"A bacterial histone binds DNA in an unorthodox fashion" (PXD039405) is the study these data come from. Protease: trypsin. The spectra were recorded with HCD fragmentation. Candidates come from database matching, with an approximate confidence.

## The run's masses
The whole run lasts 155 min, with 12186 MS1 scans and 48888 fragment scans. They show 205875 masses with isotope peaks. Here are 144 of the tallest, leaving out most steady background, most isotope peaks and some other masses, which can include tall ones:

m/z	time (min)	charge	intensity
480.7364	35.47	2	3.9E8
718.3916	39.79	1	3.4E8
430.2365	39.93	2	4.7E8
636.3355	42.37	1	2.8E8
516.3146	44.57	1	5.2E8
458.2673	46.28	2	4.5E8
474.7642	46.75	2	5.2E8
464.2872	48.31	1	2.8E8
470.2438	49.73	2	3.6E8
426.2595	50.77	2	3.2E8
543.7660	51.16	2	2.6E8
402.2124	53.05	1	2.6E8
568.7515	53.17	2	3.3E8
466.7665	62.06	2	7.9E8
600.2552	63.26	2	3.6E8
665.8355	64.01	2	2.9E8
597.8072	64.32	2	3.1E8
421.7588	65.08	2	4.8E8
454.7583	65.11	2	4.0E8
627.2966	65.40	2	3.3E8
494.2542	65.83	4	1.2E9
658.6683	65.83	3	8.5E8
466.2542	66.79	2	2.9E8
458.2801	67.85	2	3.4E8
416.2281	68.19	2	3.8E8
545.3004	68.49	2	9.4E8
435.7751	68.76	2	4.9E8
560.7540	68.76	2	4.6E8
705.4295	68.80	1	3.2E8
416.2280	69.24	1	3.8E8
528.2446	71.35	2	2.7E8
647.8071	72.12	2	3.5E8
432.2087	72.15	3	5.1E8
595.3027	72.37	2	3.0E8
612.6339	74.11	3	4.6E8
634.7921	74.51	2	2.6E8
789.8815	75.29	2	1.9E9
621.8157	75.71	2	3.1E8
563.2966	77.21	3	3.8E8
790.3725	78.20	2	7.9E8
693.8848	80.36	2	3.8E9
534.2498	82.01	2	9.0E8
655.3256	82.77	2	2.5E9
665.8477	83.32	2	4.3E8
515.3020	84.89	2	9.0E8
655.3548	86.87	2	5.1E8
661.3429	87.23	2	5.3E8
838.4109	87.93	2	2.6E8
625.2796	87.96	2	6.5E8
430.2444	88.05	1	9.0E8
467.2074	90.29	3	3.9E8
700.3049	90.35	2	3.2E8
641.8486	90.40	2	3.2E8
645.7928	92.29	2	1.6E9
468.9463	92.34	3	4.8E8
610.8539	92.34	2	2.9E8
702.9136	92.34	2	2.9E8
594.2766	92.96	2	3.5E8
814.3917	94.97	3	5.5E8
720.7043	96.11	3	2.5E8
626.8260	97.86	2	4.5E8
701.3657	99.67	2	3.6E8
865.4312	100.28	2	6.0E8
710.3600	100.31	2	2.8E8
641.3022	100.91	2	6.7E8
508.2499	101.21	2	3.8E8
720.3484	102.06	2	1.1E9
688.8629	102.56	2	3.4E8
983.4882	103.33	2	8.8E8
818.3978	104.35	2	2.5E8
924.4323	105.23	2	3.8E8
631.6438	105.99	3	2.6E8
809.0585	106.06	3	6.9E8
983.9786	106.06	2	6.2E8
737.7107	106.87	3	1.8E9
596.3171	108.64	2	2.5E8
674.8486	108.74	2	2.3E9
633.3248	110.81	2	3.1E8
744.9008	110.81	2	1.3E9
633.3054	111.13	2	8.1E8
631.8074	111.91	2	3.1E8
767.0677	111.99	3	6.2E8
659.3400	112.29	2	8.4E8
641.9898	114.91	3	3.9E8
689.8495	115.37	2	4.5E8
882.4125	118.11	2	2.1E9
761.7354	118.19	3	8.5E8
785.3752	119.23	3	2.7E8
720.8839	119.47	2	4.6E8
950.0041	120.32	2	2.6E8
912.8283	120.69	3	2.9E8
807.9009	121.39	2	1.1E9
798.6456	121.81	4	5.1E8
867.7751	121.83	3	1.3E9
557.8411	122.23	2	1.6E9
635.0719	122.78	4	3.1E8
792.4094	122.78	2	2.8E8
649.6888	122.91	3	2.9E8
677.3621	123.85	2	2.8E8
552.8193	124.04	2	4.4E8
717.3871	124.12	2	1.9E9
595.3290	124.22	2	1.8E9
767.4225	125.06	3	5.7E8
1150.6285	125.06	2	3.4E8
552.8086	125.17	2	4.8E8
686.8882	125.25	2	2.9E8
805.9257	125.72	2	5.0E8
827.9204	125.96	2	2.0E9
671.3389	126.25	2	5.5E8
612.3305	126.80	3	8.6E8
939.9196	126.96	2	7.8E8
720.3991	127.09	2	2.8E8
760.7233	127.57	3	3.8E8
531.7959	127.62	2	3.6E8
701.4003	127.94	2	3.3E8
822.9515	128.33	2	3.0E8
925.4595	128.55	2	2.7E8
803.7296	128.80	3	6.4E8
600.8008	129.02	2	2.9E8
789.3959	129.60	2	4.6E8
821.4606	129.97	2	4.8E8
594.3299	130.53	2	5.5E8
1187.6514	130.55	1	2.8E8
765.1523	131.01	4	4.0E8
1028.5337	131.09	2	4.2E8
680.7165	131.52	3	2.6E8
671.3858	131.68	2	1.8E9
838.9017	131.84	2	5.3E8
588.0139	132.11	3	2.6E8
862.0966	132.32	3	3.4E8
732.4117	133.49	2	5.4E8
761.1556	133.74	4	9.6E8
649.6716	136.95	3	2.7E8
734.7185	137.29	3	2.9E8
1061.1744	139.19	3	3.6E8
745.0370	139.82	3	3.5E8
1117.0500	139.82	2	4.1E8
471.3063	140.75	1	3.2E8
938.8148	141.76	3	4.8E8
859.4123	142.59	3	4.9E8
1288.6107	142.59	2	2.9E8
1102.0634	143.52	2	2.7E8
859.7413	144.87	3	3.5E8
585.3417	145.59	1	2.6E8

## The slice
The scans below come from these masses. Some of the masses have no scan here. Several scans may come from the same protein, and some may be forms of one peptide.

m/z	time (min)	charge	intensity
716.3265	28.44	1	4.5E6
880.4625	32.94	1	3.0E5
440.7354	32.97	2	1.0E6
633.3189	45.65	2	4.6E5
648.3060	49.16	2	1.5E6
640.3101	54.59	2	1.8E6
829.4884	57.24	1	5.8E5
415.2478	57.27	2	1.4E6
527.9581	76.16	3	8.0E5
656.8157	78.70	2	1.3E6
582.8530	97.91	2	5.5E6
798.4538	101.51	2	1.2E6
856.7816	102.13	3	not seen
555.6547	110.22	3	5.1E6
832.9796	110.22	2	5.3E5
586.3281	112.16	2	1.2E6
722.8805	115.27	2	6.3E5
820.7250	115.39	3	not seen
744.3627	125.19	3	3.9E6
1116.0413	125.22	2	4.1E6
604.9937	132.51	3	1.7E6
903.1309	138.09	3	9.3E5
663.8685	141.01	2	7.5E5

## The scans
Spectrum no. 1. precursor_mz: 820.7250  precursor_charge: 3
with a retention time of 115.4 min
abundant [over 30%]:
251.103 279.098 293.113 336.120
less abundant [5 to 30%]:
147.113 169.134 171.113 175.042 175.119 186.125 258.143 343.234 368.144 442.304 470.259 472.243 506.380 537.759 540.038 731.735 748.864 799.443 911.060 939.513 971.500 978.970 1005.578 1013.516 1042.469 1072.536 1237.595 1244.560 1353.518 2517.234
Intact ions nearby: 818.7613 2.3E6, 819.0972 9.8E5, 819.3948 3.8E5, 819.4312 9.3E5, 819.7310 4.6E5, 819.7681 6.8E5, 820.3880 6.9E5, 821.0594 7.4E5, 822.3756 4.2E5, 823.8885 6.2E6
Annotated peaks: 251.103: a2 | 336.120: b3 | 279.098: b2 | 971.500: y9 | 343.234: y3 | 1072.536: y10 | 147.113: y1 | 799.443: y7 | 171.113: internal GI | 258.143: internal GVT
What it could be:
* DYGVTGFEGGIQYTGDGYVHPVK picked at isotope +1 | 0.90

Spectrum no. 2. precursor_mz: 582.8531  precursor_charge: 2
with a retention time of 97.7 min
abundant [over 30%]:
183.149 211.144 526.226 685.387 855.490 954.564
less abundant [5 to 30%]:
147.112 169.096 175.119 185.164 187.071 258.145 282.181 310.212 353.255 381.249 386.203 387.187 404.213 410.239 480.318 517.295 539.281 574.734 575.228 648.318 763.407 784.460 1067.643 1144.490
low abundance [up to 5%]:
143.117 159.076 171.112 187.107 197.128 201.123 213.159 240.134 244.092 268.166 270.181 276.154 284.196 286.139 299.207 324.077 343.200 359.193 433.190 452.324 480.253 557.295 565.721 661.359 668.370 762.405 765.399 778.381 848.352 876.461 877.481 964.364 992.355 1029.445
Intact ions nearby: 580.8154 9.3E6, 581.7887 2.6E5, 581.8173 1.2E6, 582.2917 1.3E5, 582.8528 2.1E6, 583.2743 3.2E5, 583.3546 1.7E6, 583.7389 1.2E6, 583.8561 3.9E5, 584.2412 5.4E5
Annotated peaks: no ion series assigned
What it could be: unknown

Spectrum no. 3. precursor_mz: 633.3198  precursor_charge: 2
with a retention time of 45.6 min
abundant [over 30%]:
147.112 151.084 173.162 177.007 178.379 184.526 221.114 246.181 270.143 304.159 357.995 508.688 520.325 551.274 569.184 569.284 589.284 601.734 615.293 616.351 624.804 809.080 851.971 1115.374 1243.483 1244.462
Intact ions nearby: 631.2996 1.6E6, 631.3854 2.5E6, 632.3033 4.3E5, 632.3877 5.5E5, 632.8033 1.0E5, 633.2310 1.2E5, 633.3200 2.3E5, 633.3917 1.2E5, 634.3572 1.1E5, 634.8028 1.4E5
Annotated peaks: no ion series assigned
What it could be: none found

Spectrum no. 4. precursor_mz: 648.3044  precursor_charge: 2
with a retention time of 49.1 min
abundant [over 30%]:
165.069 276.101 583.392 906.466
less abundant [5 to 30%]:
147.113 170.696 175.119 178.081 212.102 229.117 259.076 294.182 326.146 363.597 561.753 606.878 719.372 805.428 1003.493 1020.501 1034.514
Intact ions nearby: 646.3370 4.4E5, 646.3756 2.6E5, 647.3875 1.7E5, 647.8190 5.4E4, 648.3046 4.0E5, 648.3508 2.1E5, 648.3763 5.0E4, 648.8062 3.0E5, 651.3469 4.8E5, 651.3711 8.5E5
Annotated peaks: 276.101: b2 | 906.466: y9 | 1003.493: y10-NH3 | 805.428: y8 | 1020.501: y10 | 147.113: y1 | 294.182: y2 | 259.076: b2-NH3 | 212.102: b2-CH4SO | 326.146: b3-CH4SO
What it could be:
* M[+15.9949]QNTSAPAANFK | 0.90

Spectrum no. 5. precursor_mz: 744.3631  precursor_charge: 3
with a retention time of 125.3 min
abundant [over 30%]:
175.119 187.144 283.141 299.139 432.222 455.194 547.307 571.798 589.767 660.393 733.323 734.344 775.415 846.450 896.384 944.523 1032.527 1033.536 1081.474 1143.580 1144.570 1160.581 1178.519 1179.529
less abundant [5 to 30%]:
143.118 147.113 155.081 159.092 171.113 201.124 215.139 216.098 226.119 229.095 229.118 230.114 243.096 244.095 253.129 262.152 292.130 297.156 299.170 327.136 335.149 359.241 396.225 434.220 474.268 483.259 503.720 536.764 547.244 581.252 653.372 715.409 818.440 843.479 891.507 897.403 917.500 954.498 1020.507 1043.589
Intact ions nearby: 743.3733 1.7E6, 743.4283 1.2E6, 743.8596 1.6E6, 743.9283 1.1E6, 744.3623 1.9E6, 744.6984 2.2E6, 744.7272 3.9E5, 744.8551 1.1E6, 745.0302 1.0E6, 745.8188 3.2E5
Annotated peaks: 1179.529: y9 iso1 | 1178.519: y9 | 733.323: y5 | 589.767: y9²⁺ | 896.384: y6 | 175.119: y1 | 432.222: y3 | 1081.474: y8 | 283.141: internal PGQ | 547.244: y4 | 143.118: a2 | 171.113: b2 | 297.156: internal PQA | 396.225: internal PQAV | 159.092: W immonium | 483.259: b5 | 299.170: internal QAV | 653.372: b7 | 581.252: y9-NH3²⁺ | 503.720: y7-H2O²⁺
What it could be:
* GLSPQAVLDATPGQYWDQER | 0.99

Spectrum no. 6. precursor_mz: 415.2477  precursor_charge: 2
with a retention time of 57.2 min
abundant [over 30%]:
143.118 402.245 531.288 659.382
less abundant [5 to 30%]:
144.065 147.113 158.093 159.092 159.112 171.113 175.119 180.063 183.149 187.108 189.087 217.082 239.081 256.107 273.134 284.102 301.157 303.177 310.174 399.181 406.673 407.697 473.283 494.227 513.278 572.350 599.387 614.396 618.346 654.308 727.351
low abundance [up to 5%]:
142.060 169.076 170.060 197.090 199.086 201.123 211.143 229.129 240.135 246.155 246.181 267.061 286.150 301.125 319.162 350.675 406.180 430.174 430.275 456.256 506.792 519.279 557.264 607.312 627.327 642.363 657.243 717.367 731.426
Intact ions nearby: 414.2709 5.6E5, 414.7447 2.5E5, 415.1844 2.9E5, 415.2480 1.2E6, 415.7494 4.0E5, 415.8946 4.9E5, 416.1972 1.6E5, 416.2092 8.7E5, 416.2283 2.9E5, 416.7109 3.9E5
Annotated peaks: 659.382: y6 | 143.118: a2 | 473.283: y4 | 175.119: y1 | 171.113: b2 | 572.350: y5 | 158.093: y1-NH3 | 246.155: y2 | 240.135: b3-H2O | 456.256: y4-NH3 | 229.129: y2-NH3
What it could be:
* AVSVNLAR | 0.99
Another precursor seems to contribute: NWEVGAR (2+, m/z 416.21): 303.177: y3 | 402.245: y4 | 430.174: b3 | 531.288: y5 | 717.367: y6

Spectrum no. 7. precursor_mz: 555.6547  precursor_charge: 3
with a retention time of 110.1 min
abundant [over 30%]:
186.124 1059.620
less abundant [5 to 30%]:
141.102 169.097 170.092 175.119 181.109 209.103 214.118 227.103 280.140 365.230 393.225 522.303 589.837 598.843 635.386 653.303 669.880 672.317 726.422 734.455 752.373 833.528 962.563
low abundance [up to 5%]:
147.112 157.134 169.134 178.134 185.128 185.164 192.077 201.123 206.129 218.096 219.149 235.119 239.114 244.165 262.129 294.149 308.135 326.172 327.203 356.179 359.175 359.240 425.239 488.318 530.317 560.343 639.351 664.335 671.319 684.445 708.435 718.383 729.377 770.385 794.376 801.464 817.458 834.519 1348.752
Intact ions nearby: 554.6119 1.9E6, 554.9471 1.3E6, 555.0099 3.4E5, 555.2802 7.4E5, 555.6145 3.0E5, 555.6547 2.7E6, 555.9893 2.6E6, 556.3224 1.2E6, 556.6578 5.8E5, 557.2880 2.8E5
Annotated peaks: 1059.620: y9 | 186.124: a2 | 726.422: y13²⁺ | 522.303: y4 | 214.118: b2 | 393.225: internal LAAH | 734.455: y6 | 280.140: internal AAH | 598.843: y10²⁺ | 669.880: y12²⁺ | 589.837: y10-H2O²⁺ | 635.386: y5 | 227.103: internal PE | 209.103: internal AH | 181.109: internal AH-CO | 175.119: y1 | 962.563: y8 | 833.528: y7 | 425.239: internal PEVV | 326.172: internal PEV | 327.203: b3 | 530.317: y9²⁺ | 185.128: internal LA | 359.240: y3 | 235.119: internal HP | 157.134: internal LA-CO
What it could be:
* NVLAAHPEVVIYALR | 0.99

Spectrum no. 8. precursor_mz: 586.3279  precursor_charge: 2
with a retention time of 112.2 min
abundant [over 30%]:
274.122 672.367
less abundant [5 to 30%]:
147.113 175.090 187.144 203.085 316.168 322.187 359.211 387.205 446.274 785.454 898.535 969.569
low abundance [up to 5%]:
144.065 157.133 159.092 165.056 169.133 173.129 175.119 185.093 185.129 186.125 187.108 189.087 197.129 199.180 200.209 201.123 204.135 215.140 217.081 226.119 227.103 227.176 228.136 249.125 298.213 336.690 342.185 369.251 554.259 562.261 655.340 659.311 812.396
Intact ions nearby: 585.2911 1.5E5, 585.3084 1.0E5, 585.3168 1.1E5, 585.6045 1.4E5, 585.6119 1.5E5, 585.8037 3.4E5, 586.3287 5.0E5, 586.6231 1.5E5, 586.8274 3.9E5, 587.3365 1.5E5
Annotated peaks: 672.367: y6 | 274.122: b3 | 203.085: b2 | 785.454: y7 | 969.569: y9 | 387.205: b4 | 175.090: a2 | 359.211: a4 | 898.535: y8 | 316.168: internal MAL | 446.274: y4 | 175.119: y1 | 227.103: internal PE | 185.129: internal AL | 336.690: y6²⁺ | 655.340: y6-NH3 | 199.180: internal LI-CO | 227.176: internal LI | 298.213: internal ALI | 157.133: internal AL-CO
What it could be:
* AMALIPEIGTR | 0.99

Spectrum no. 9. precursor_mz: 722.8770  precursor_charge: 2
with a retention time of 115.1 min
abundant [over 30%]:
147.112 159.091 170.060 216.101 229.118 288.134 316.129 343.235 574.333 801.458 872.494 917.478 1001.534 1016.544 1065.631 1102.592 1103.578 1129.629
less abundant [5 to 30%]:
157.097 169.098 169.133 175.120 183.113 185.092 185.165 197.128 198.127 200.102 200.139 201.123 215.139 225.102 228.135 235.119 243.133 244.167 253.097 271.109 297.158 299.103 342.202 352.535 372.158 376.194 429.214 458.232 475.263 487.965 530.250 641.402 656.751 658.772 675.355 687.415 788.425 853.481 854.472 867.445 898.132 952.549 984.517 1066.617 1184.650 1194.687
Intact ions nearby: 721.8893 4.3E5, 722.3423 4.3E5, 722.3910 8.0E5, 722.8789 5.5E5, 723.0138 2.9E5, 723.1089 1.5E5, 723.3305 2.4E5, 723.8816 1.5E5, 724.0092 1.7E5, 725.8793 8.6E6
Annotated peaks: 316.129: b2 | 159.091: W immonium | 1129.629: y10 | 1016.544: y9 | 343.235: y3 | 1065.631: y10-CH4SO | 917.478: y8 | 288.134: a2 | 147.112: y1 | 853.481: y8-CH4SO | 675.355: y6 | 342.202: internal ELV | 429.214: b3 | 952.549: y9-CH4SO
What it could be:
* WELVELM[+15.9949]GQPVK | 0.99

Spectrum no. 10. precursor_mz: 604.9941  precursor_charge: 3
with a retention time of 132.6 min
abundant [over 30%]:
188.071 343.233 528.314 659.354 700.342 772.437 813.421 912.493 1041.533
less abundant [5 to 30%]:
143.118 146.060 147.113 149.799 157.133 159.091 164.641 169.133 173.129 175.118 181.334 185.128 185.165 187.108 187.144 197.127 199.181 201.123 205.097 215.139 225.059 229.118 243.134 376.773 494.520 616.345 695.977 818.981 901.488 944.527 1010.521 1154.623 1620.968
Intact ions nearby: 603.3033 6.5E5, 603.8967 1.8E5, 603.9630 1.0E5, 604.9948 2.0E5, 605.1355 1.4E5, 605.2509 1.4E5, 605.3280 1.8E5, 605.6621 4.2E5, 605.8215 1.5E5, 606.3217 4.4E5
Annotated peaks: 813.421: b6 | 343.233: y3 | 1041.533: b8 | 659.354: y6 | 528.314: y5 | 700.342: b5 | 912.493: b7 | 772.437: y7 | 147.113: y1 | 201.123: a2 | 169.133: internal PV-CO | 159.091: W immonium | 901.488: y8 | 1154.623: b9 | 197.127: internal PV | 229.118: b2 | 215.139: internal EL-CO | 243.134: internal EL
What it could be:
* DIRWELVELMGQPVK | 0.99

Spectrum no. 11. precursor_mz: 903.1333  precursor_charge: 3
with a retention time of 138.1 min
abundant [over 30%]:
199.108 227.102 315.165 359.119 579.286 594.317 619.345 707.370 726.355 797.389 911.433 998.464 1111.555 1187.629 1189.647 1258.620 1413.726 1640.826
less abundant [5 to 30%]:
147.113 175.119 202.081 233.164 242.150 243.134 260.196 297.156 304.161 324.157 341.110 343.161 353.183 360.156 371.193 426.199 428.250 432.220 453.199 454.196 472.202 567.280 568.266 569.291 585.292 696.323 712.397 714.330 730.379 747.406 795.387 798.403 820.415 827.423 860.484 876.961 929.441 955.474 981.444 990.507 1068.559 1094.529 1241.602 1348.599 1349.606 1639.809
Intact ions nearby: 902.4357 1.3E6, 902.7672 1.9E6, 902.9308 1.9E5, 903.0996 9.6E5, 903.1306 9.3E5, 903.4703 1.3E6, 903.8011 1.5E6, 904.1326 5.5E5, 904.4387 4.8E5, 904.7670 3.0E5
Annotated peaks: 619.345: y5 | 1187.629: y10 | 227.102: internal PE | 1413.726: y12 | 199.108: internal PT | 594.317: y10²⁺ | 359.119: b3 | 707.370: y12²⁺ | 1640.826: y14 iso1 | 1639.809: y14 | 453.199: internal PEPE | 360.156: internal PFD | 714.330: b6 | 472.202: b4 | 341.110: b3-H2O | 260.196: y2 | 454.196: b4-H2O | 1068.559: b9 | 860.484: y7 | 569.291: internal PTELQ | 730.379: y6-NH3 | 242.150: internal IQ | 343.161: internal NDL | 585.292: b5 | 827.423: b7 | 371.193: internal EIQ | 747.406: y6 | 696.323: b6-H2O | 820.415: y14²⁺ | 568.266: b5-NH3 | 353.183: internal EIQ-H2O | 955.474: b8 | 567.280: b5-H2O | 876.961: y15²⁺ | 243.134: internal IE | 324.157: internal PEP | 147.113: y1
What it could be:
* ENDLIEIQLPEPEPTELQPFDLK | 0.99

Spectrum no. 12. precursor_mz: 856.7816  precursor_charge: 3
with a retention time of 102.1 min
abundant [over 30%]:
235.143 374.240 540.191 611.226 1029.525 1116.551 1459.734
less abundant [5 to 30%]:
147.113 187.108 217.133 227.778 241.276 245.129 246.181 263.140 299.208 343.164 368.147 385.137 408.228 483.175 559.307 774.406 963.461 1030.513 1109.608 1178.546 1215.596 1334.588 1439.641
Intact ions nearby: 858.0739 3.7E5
Annotated peaks: no ion series assigned
What it could be: not identified

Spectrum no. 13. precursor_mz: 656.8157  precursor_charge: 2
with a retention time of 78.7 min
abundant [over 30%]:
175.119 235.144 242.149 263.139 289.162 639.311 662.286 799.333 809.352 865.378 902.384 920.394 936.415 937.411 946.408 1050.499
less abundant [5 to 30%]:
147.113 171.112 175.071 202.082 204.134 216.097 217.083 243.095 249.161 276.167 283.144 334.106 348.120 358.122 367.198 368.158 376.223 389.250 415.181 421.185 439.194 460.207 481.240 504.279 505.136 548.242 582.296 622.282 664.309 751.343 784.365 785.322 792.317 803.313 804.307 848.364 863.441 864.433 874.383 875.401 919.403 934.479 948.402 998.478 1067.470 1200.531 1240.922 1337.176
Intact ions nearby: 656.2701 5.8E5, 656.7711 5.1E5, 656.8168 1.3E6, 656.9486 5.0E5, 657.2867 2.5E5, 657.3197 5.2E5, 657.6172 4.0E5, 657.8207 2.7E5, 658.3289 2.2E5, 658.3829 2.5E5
Annotated peaks: 809.352: y7 | 937.411: y8 | 263.139: b2 | 235.144: a2 | 1050.499: y9 | 662.286: y6 | 289.162: y2 | 175.119: y1 | 242.149: internal IQ | 919.403: y8-H2O | 548.242: y5 | 460.207: y8-H2O²⁺ | 376.223: b3 | 504.279: b4 | 202.082: internal NS
What it could be:
* VYIQFNSGDNR | 0.99
Another precursor seems to contribute: DSYFC[+57.0215]GTNYGK (2+, m/z 656.27): 147.113: y1 | 204.134: y2 | 367.198: y3 | 481.240: y4 | 639.311: y6 | 946.408: y8

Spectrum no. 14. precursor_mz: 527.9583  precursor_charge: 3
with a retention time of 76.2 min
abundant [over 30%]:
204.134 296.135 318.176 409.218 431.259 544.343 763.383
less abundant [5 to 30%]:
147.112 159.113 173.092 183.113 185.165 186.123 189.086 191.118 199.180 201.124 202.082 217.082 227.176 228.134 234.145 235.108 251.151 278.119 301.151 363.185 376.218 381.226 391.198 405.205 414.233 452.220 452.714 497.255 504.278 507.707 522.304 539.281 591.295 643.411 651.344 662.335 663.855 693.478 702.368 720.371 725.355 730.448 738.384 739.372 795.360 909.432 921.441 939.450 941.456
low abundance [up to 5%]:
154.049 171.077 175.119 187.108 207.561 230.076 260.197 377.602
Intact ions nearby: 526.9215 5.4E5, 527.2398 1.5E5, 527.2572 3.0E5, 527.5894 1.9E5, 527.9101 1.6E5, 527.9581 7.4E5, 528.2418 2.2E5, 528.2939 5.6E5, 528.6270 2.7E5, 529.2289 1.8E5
Annotated peaks: 544.343: y5 | 431.259: y4 | 318.176: y3 | 409.218: b4 | 204.134: y2 | 296.135: b3 | 651.344: b6 | 522.304: b5 | 147.112: y1 | 643.411: y6 | 189.086: internal ES-CO | 217.082: internal ES | 730.448: y7 | 301.151: y3-NH3 | 199.180: internal LL-CO | 921.441: b9-H2O | 414.233: y4-NH3 | 939.450: b9 | 720.371: b7-H2O | 228.134: internal LN | 227.176: internal LL | 504.278: y14³⁺ | 251.151: internal HL | 381.226: a4 | 202.082: internal SN | 186.123: y2-H2O | 187.108: y2-NH3
What it could be:
* ASHLLESNSVLLNGK | 0.99

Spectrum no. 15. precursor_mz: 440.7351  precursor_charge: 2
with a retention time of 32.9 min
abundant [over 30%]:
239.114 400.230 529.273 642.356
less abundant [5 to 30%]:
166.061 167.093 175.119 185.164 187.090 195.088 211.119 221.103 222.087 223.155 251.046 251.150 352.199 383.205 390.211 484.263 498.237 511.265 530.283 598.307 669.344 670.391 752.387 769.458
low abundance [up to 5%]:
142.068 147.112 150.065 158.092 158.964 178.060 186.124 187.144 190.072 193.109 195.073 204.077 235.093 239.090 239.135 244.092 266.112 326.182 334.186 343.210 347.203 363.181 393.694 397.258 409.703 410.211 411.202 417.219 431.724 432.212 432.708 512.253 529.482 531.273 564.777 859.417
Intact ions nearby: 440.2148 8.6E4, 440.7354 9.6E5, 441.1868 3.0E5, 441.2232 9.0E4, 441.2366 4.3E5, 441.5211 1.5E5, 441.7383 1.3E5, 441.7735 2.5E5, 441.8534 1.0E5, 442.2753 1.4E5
Annotated peaks: 642.356: y6 | 239.114: b2 | 529.273: y5 | 400.230: y4 | 390.211: y7²⁺ | 352.199: b3 | 175.119: y1 | 223.155: internal HI-CO | 211.119: a2 | 251.150: internal HI | 383.205: y4-NH3 | 511.265: y5-H2O | 221.103: b2-H2O | 334.186: b3-H2O | 326.182: y3-NH3 | 158.092: y1-NH3 | 343.210: y3
What it could be:
* THIEGPAR | 0.99

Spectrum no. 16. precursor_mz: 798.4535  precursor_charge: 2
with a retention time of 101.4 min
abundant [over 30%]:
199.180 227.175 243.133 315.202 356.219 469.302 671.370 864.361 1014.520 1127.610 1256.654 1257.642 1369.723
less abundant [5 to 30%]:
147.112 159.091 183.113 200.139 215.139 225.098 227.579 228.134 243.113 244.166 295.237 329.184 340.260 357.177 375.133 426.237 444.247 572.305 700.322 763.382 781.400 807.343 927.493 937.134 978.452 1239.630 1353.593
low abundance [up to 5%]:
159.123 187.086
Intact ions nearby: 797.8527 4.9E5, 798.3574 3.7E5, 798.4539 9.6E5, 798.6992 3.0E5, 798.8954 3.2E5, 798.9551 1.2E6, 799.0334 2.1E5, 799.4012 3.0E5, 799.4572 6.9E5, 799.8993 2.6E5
Annotated peaks: 227.175: b2 | 1014.520: y9 | 199.180: a2 | 315.202: y3 | 243.133: internal LE | 1127.610: y10 | 671.370: y6 | 1369.723: y12 | 469.302: b4 | 356.219: internal LLE | 1256.654: y11 | 572.305: y5 | 215.139: internal LE-CO | 357.177: internal VQE | 340.260: b3 | 147.112: y1 | 444.247: y4 | 927.493: y8 | 228.134: internal QV | 1239.630: y11-NH3 | 426.237: y4-H2O | 200.139: y2-H2O | 329.184: internal ISQ
What it could be:
* ILLEISQQVQEPAK | 0.99

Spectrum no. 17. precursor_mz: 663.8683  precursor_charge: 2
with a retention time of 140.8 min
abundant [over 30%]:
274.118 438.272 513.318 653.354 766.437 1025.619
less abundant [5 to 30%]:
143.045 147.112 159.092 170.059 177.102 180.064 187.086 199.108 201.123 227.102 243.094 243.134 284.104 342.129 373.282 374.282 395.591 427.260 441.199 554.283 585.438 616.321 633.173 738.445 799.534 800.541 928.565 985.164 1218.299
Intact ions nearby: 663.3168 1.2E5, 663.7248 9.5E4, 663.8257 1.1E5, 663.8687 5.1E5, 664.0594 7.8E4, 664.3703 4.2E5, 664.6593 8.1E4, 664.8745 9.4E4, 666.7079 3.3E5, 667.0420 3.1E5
Annotated peaks: 274.118: a2 | 1025.619: y9 | 513.318: y9²⁺ | 653.354: internal PEDVLV | 342.129: internal PED | 928.565: y8 | 554.283: internal PEDVL | 284.104: b2-H2O | 799.534: y7 | 441.199: internal PEDV | 427.260: internal DVLV | 227.102: internal PE | 585.438: y5 | 199.108: internal PE-CO | 147.112: y1 | 373.282: y3 | 159.092: W immonium
What it could be:
* DWPEDVLVLIK | 0.99

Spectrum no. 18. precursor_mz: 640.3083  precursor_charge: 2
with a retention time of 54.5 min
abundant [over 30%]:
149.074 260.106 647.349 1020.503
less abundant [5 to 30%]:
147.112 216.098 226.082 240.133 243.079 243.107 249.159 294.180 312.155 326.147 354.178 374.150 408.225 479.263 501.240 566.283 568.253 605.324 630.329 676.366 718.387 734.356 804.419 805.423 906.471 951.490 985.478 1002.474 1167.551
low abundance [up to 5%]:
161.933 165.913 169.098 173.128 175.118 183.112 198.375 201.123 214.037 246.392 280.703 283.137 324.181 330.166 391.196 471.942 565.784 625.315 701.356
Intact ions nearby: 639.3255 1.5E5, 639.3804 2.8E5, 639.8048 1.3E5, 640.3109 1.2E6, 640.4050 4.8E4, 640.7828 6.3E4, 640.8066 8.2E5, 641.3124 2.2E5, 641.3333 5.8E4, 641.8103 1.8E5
Relative to scan 4, this peptide measures about 15.99 Da lighter. Shared peaks include scan 4's y1, y2, y8, y9 and y10. Moved by the same mass: scan 4's b2 to 260.106.
Annotated peaks: 647.349: y6 | 260.106: b2 | 1020.503: y10 | 718.387: y7 | 805.423: y8 | 243.079: b2-NH3 | 906.471: y9 | 408.225: y3 | 479.263: y4 | 374.150: b3 | 147.112: y1 | 294.180: y2 | 566.283: y11-NH3²⁺ | 216.098: internal NT | 354.178: internal PAAN | 243.107: internal QN | 240.133: internal APA | 630.329: y6-NH3 | 565.784: y11-H2O²⁺ | 324.181: y6²⁺ | 391.196: y3-NH3 | 701.356: y7-NH3 | 169.098: internal AP
What it could be:
* MQNTSAPAANFK | 0.99
Another precursor seems to contribute: ISEFQASQTAAK (2+, m/z 640.83): 201.123: b2 | 330.166: b3 | 605.324: y6 | 676.366: y7 | 804.419: y8 | 951.490: y9

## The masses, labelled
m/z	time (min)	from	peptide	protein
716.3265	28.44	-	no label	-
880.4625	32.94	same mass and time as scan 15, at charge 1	THIEGPAR	Phosphoribosyltransferase domain-containing protein (Q6MIE3)
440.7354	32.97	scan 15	THIEGPAR	Phosphoribosyltransferase domain-containing protein (Q6MIE3)
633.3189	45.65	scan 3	no label	-
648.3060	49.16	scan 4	M[+15.9949]QNTSAPAANFK	DUF306 domain-containing protein (Q6MJW6)
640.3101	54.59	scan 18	MQNTSAPAANFK	DUF306 domain-containing protein (Q6MJW6)
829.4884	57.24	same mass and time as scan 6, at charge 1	AVSVNLAR	Phosphoribosyltransferase domain-containing protein (Q6MIE3)
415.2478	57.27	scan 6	AVSVNLAR	Phosphoribosyltransferase domain-containing protein (Q6MIE3)
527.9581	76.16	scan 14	ASHLLESNSVLLNGK	rluD
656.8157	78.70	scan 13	VYIQFNSGDNR	DUF306 domain-containing protein (Q6MJW6)
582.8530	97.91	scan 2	no label	-
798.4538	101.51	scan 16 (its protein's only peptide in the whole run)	ILLEISQQVQEPAK	phnD (rests on one peptide)
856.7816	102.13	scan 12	no label	-
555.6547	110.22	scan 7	NVLAAHPEVVIYALR	Phosphoribosyltransferase domain-containing protein (Q6MIE3)
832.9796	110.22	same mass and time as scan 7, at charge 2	NVLAAHPEVVIYALR	Phosphoribosyltransferase domain-containing protein (Q6MIE3)
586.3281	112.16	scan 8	AMALIPEIGTR	rluD
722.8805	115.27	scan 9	WELVELM[+15.9949]GQPVK	DUF306 domain-containing protein (Q6MJW6)
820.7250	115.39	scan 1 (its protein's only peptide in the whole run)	DYGVTGFEGGIQYTGDGYVHPVK picked at isotope +1	ordL (rests on one peptide)
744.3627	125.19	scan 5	GLSPQAVLDATPGQYWDQER	Phosphoribosyltransferase domain-containing protein (Q6MIE3)
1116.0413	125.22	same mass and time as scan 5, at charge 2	GLSPQAVLDATPGQYWDQER	Phosphoribosyltransferase domain-containing protein (Q6MIE3)
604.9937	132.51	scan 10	DIRWELVELMGQPVK	DUF306 domain-containing protein (Q6MJW6)
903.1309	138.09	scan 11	ENDLIEIQLPEPEPTELQPFDLK	rluD
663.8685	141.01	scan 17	DWPEDVLVLIK	rluD

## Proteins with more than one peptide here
- Scans 4, 9, 10, 13 and 18: 4 peptides of DUF306 domain-containing protein (Bd2650, Q6MJW6). These scans cover residues 1-27 and 36-46 of its 124 residues.
- Scans 5, 6, 7 and 15: 4 peptides of Phosphoribosyltransferase domain-containing protein (Bd3218, Q6MIE3). These scans cover residues 91-98, 178-185, 201-215 and 219-238 of its 262 residues.
- Scans 8, 11, 14 and 17: 4 peptides of Pseudouridine synthase (rluD, Q6MGX8). These scans cover residues 9-19, 22-36, 46-68 and 304-314 of its 319 residues.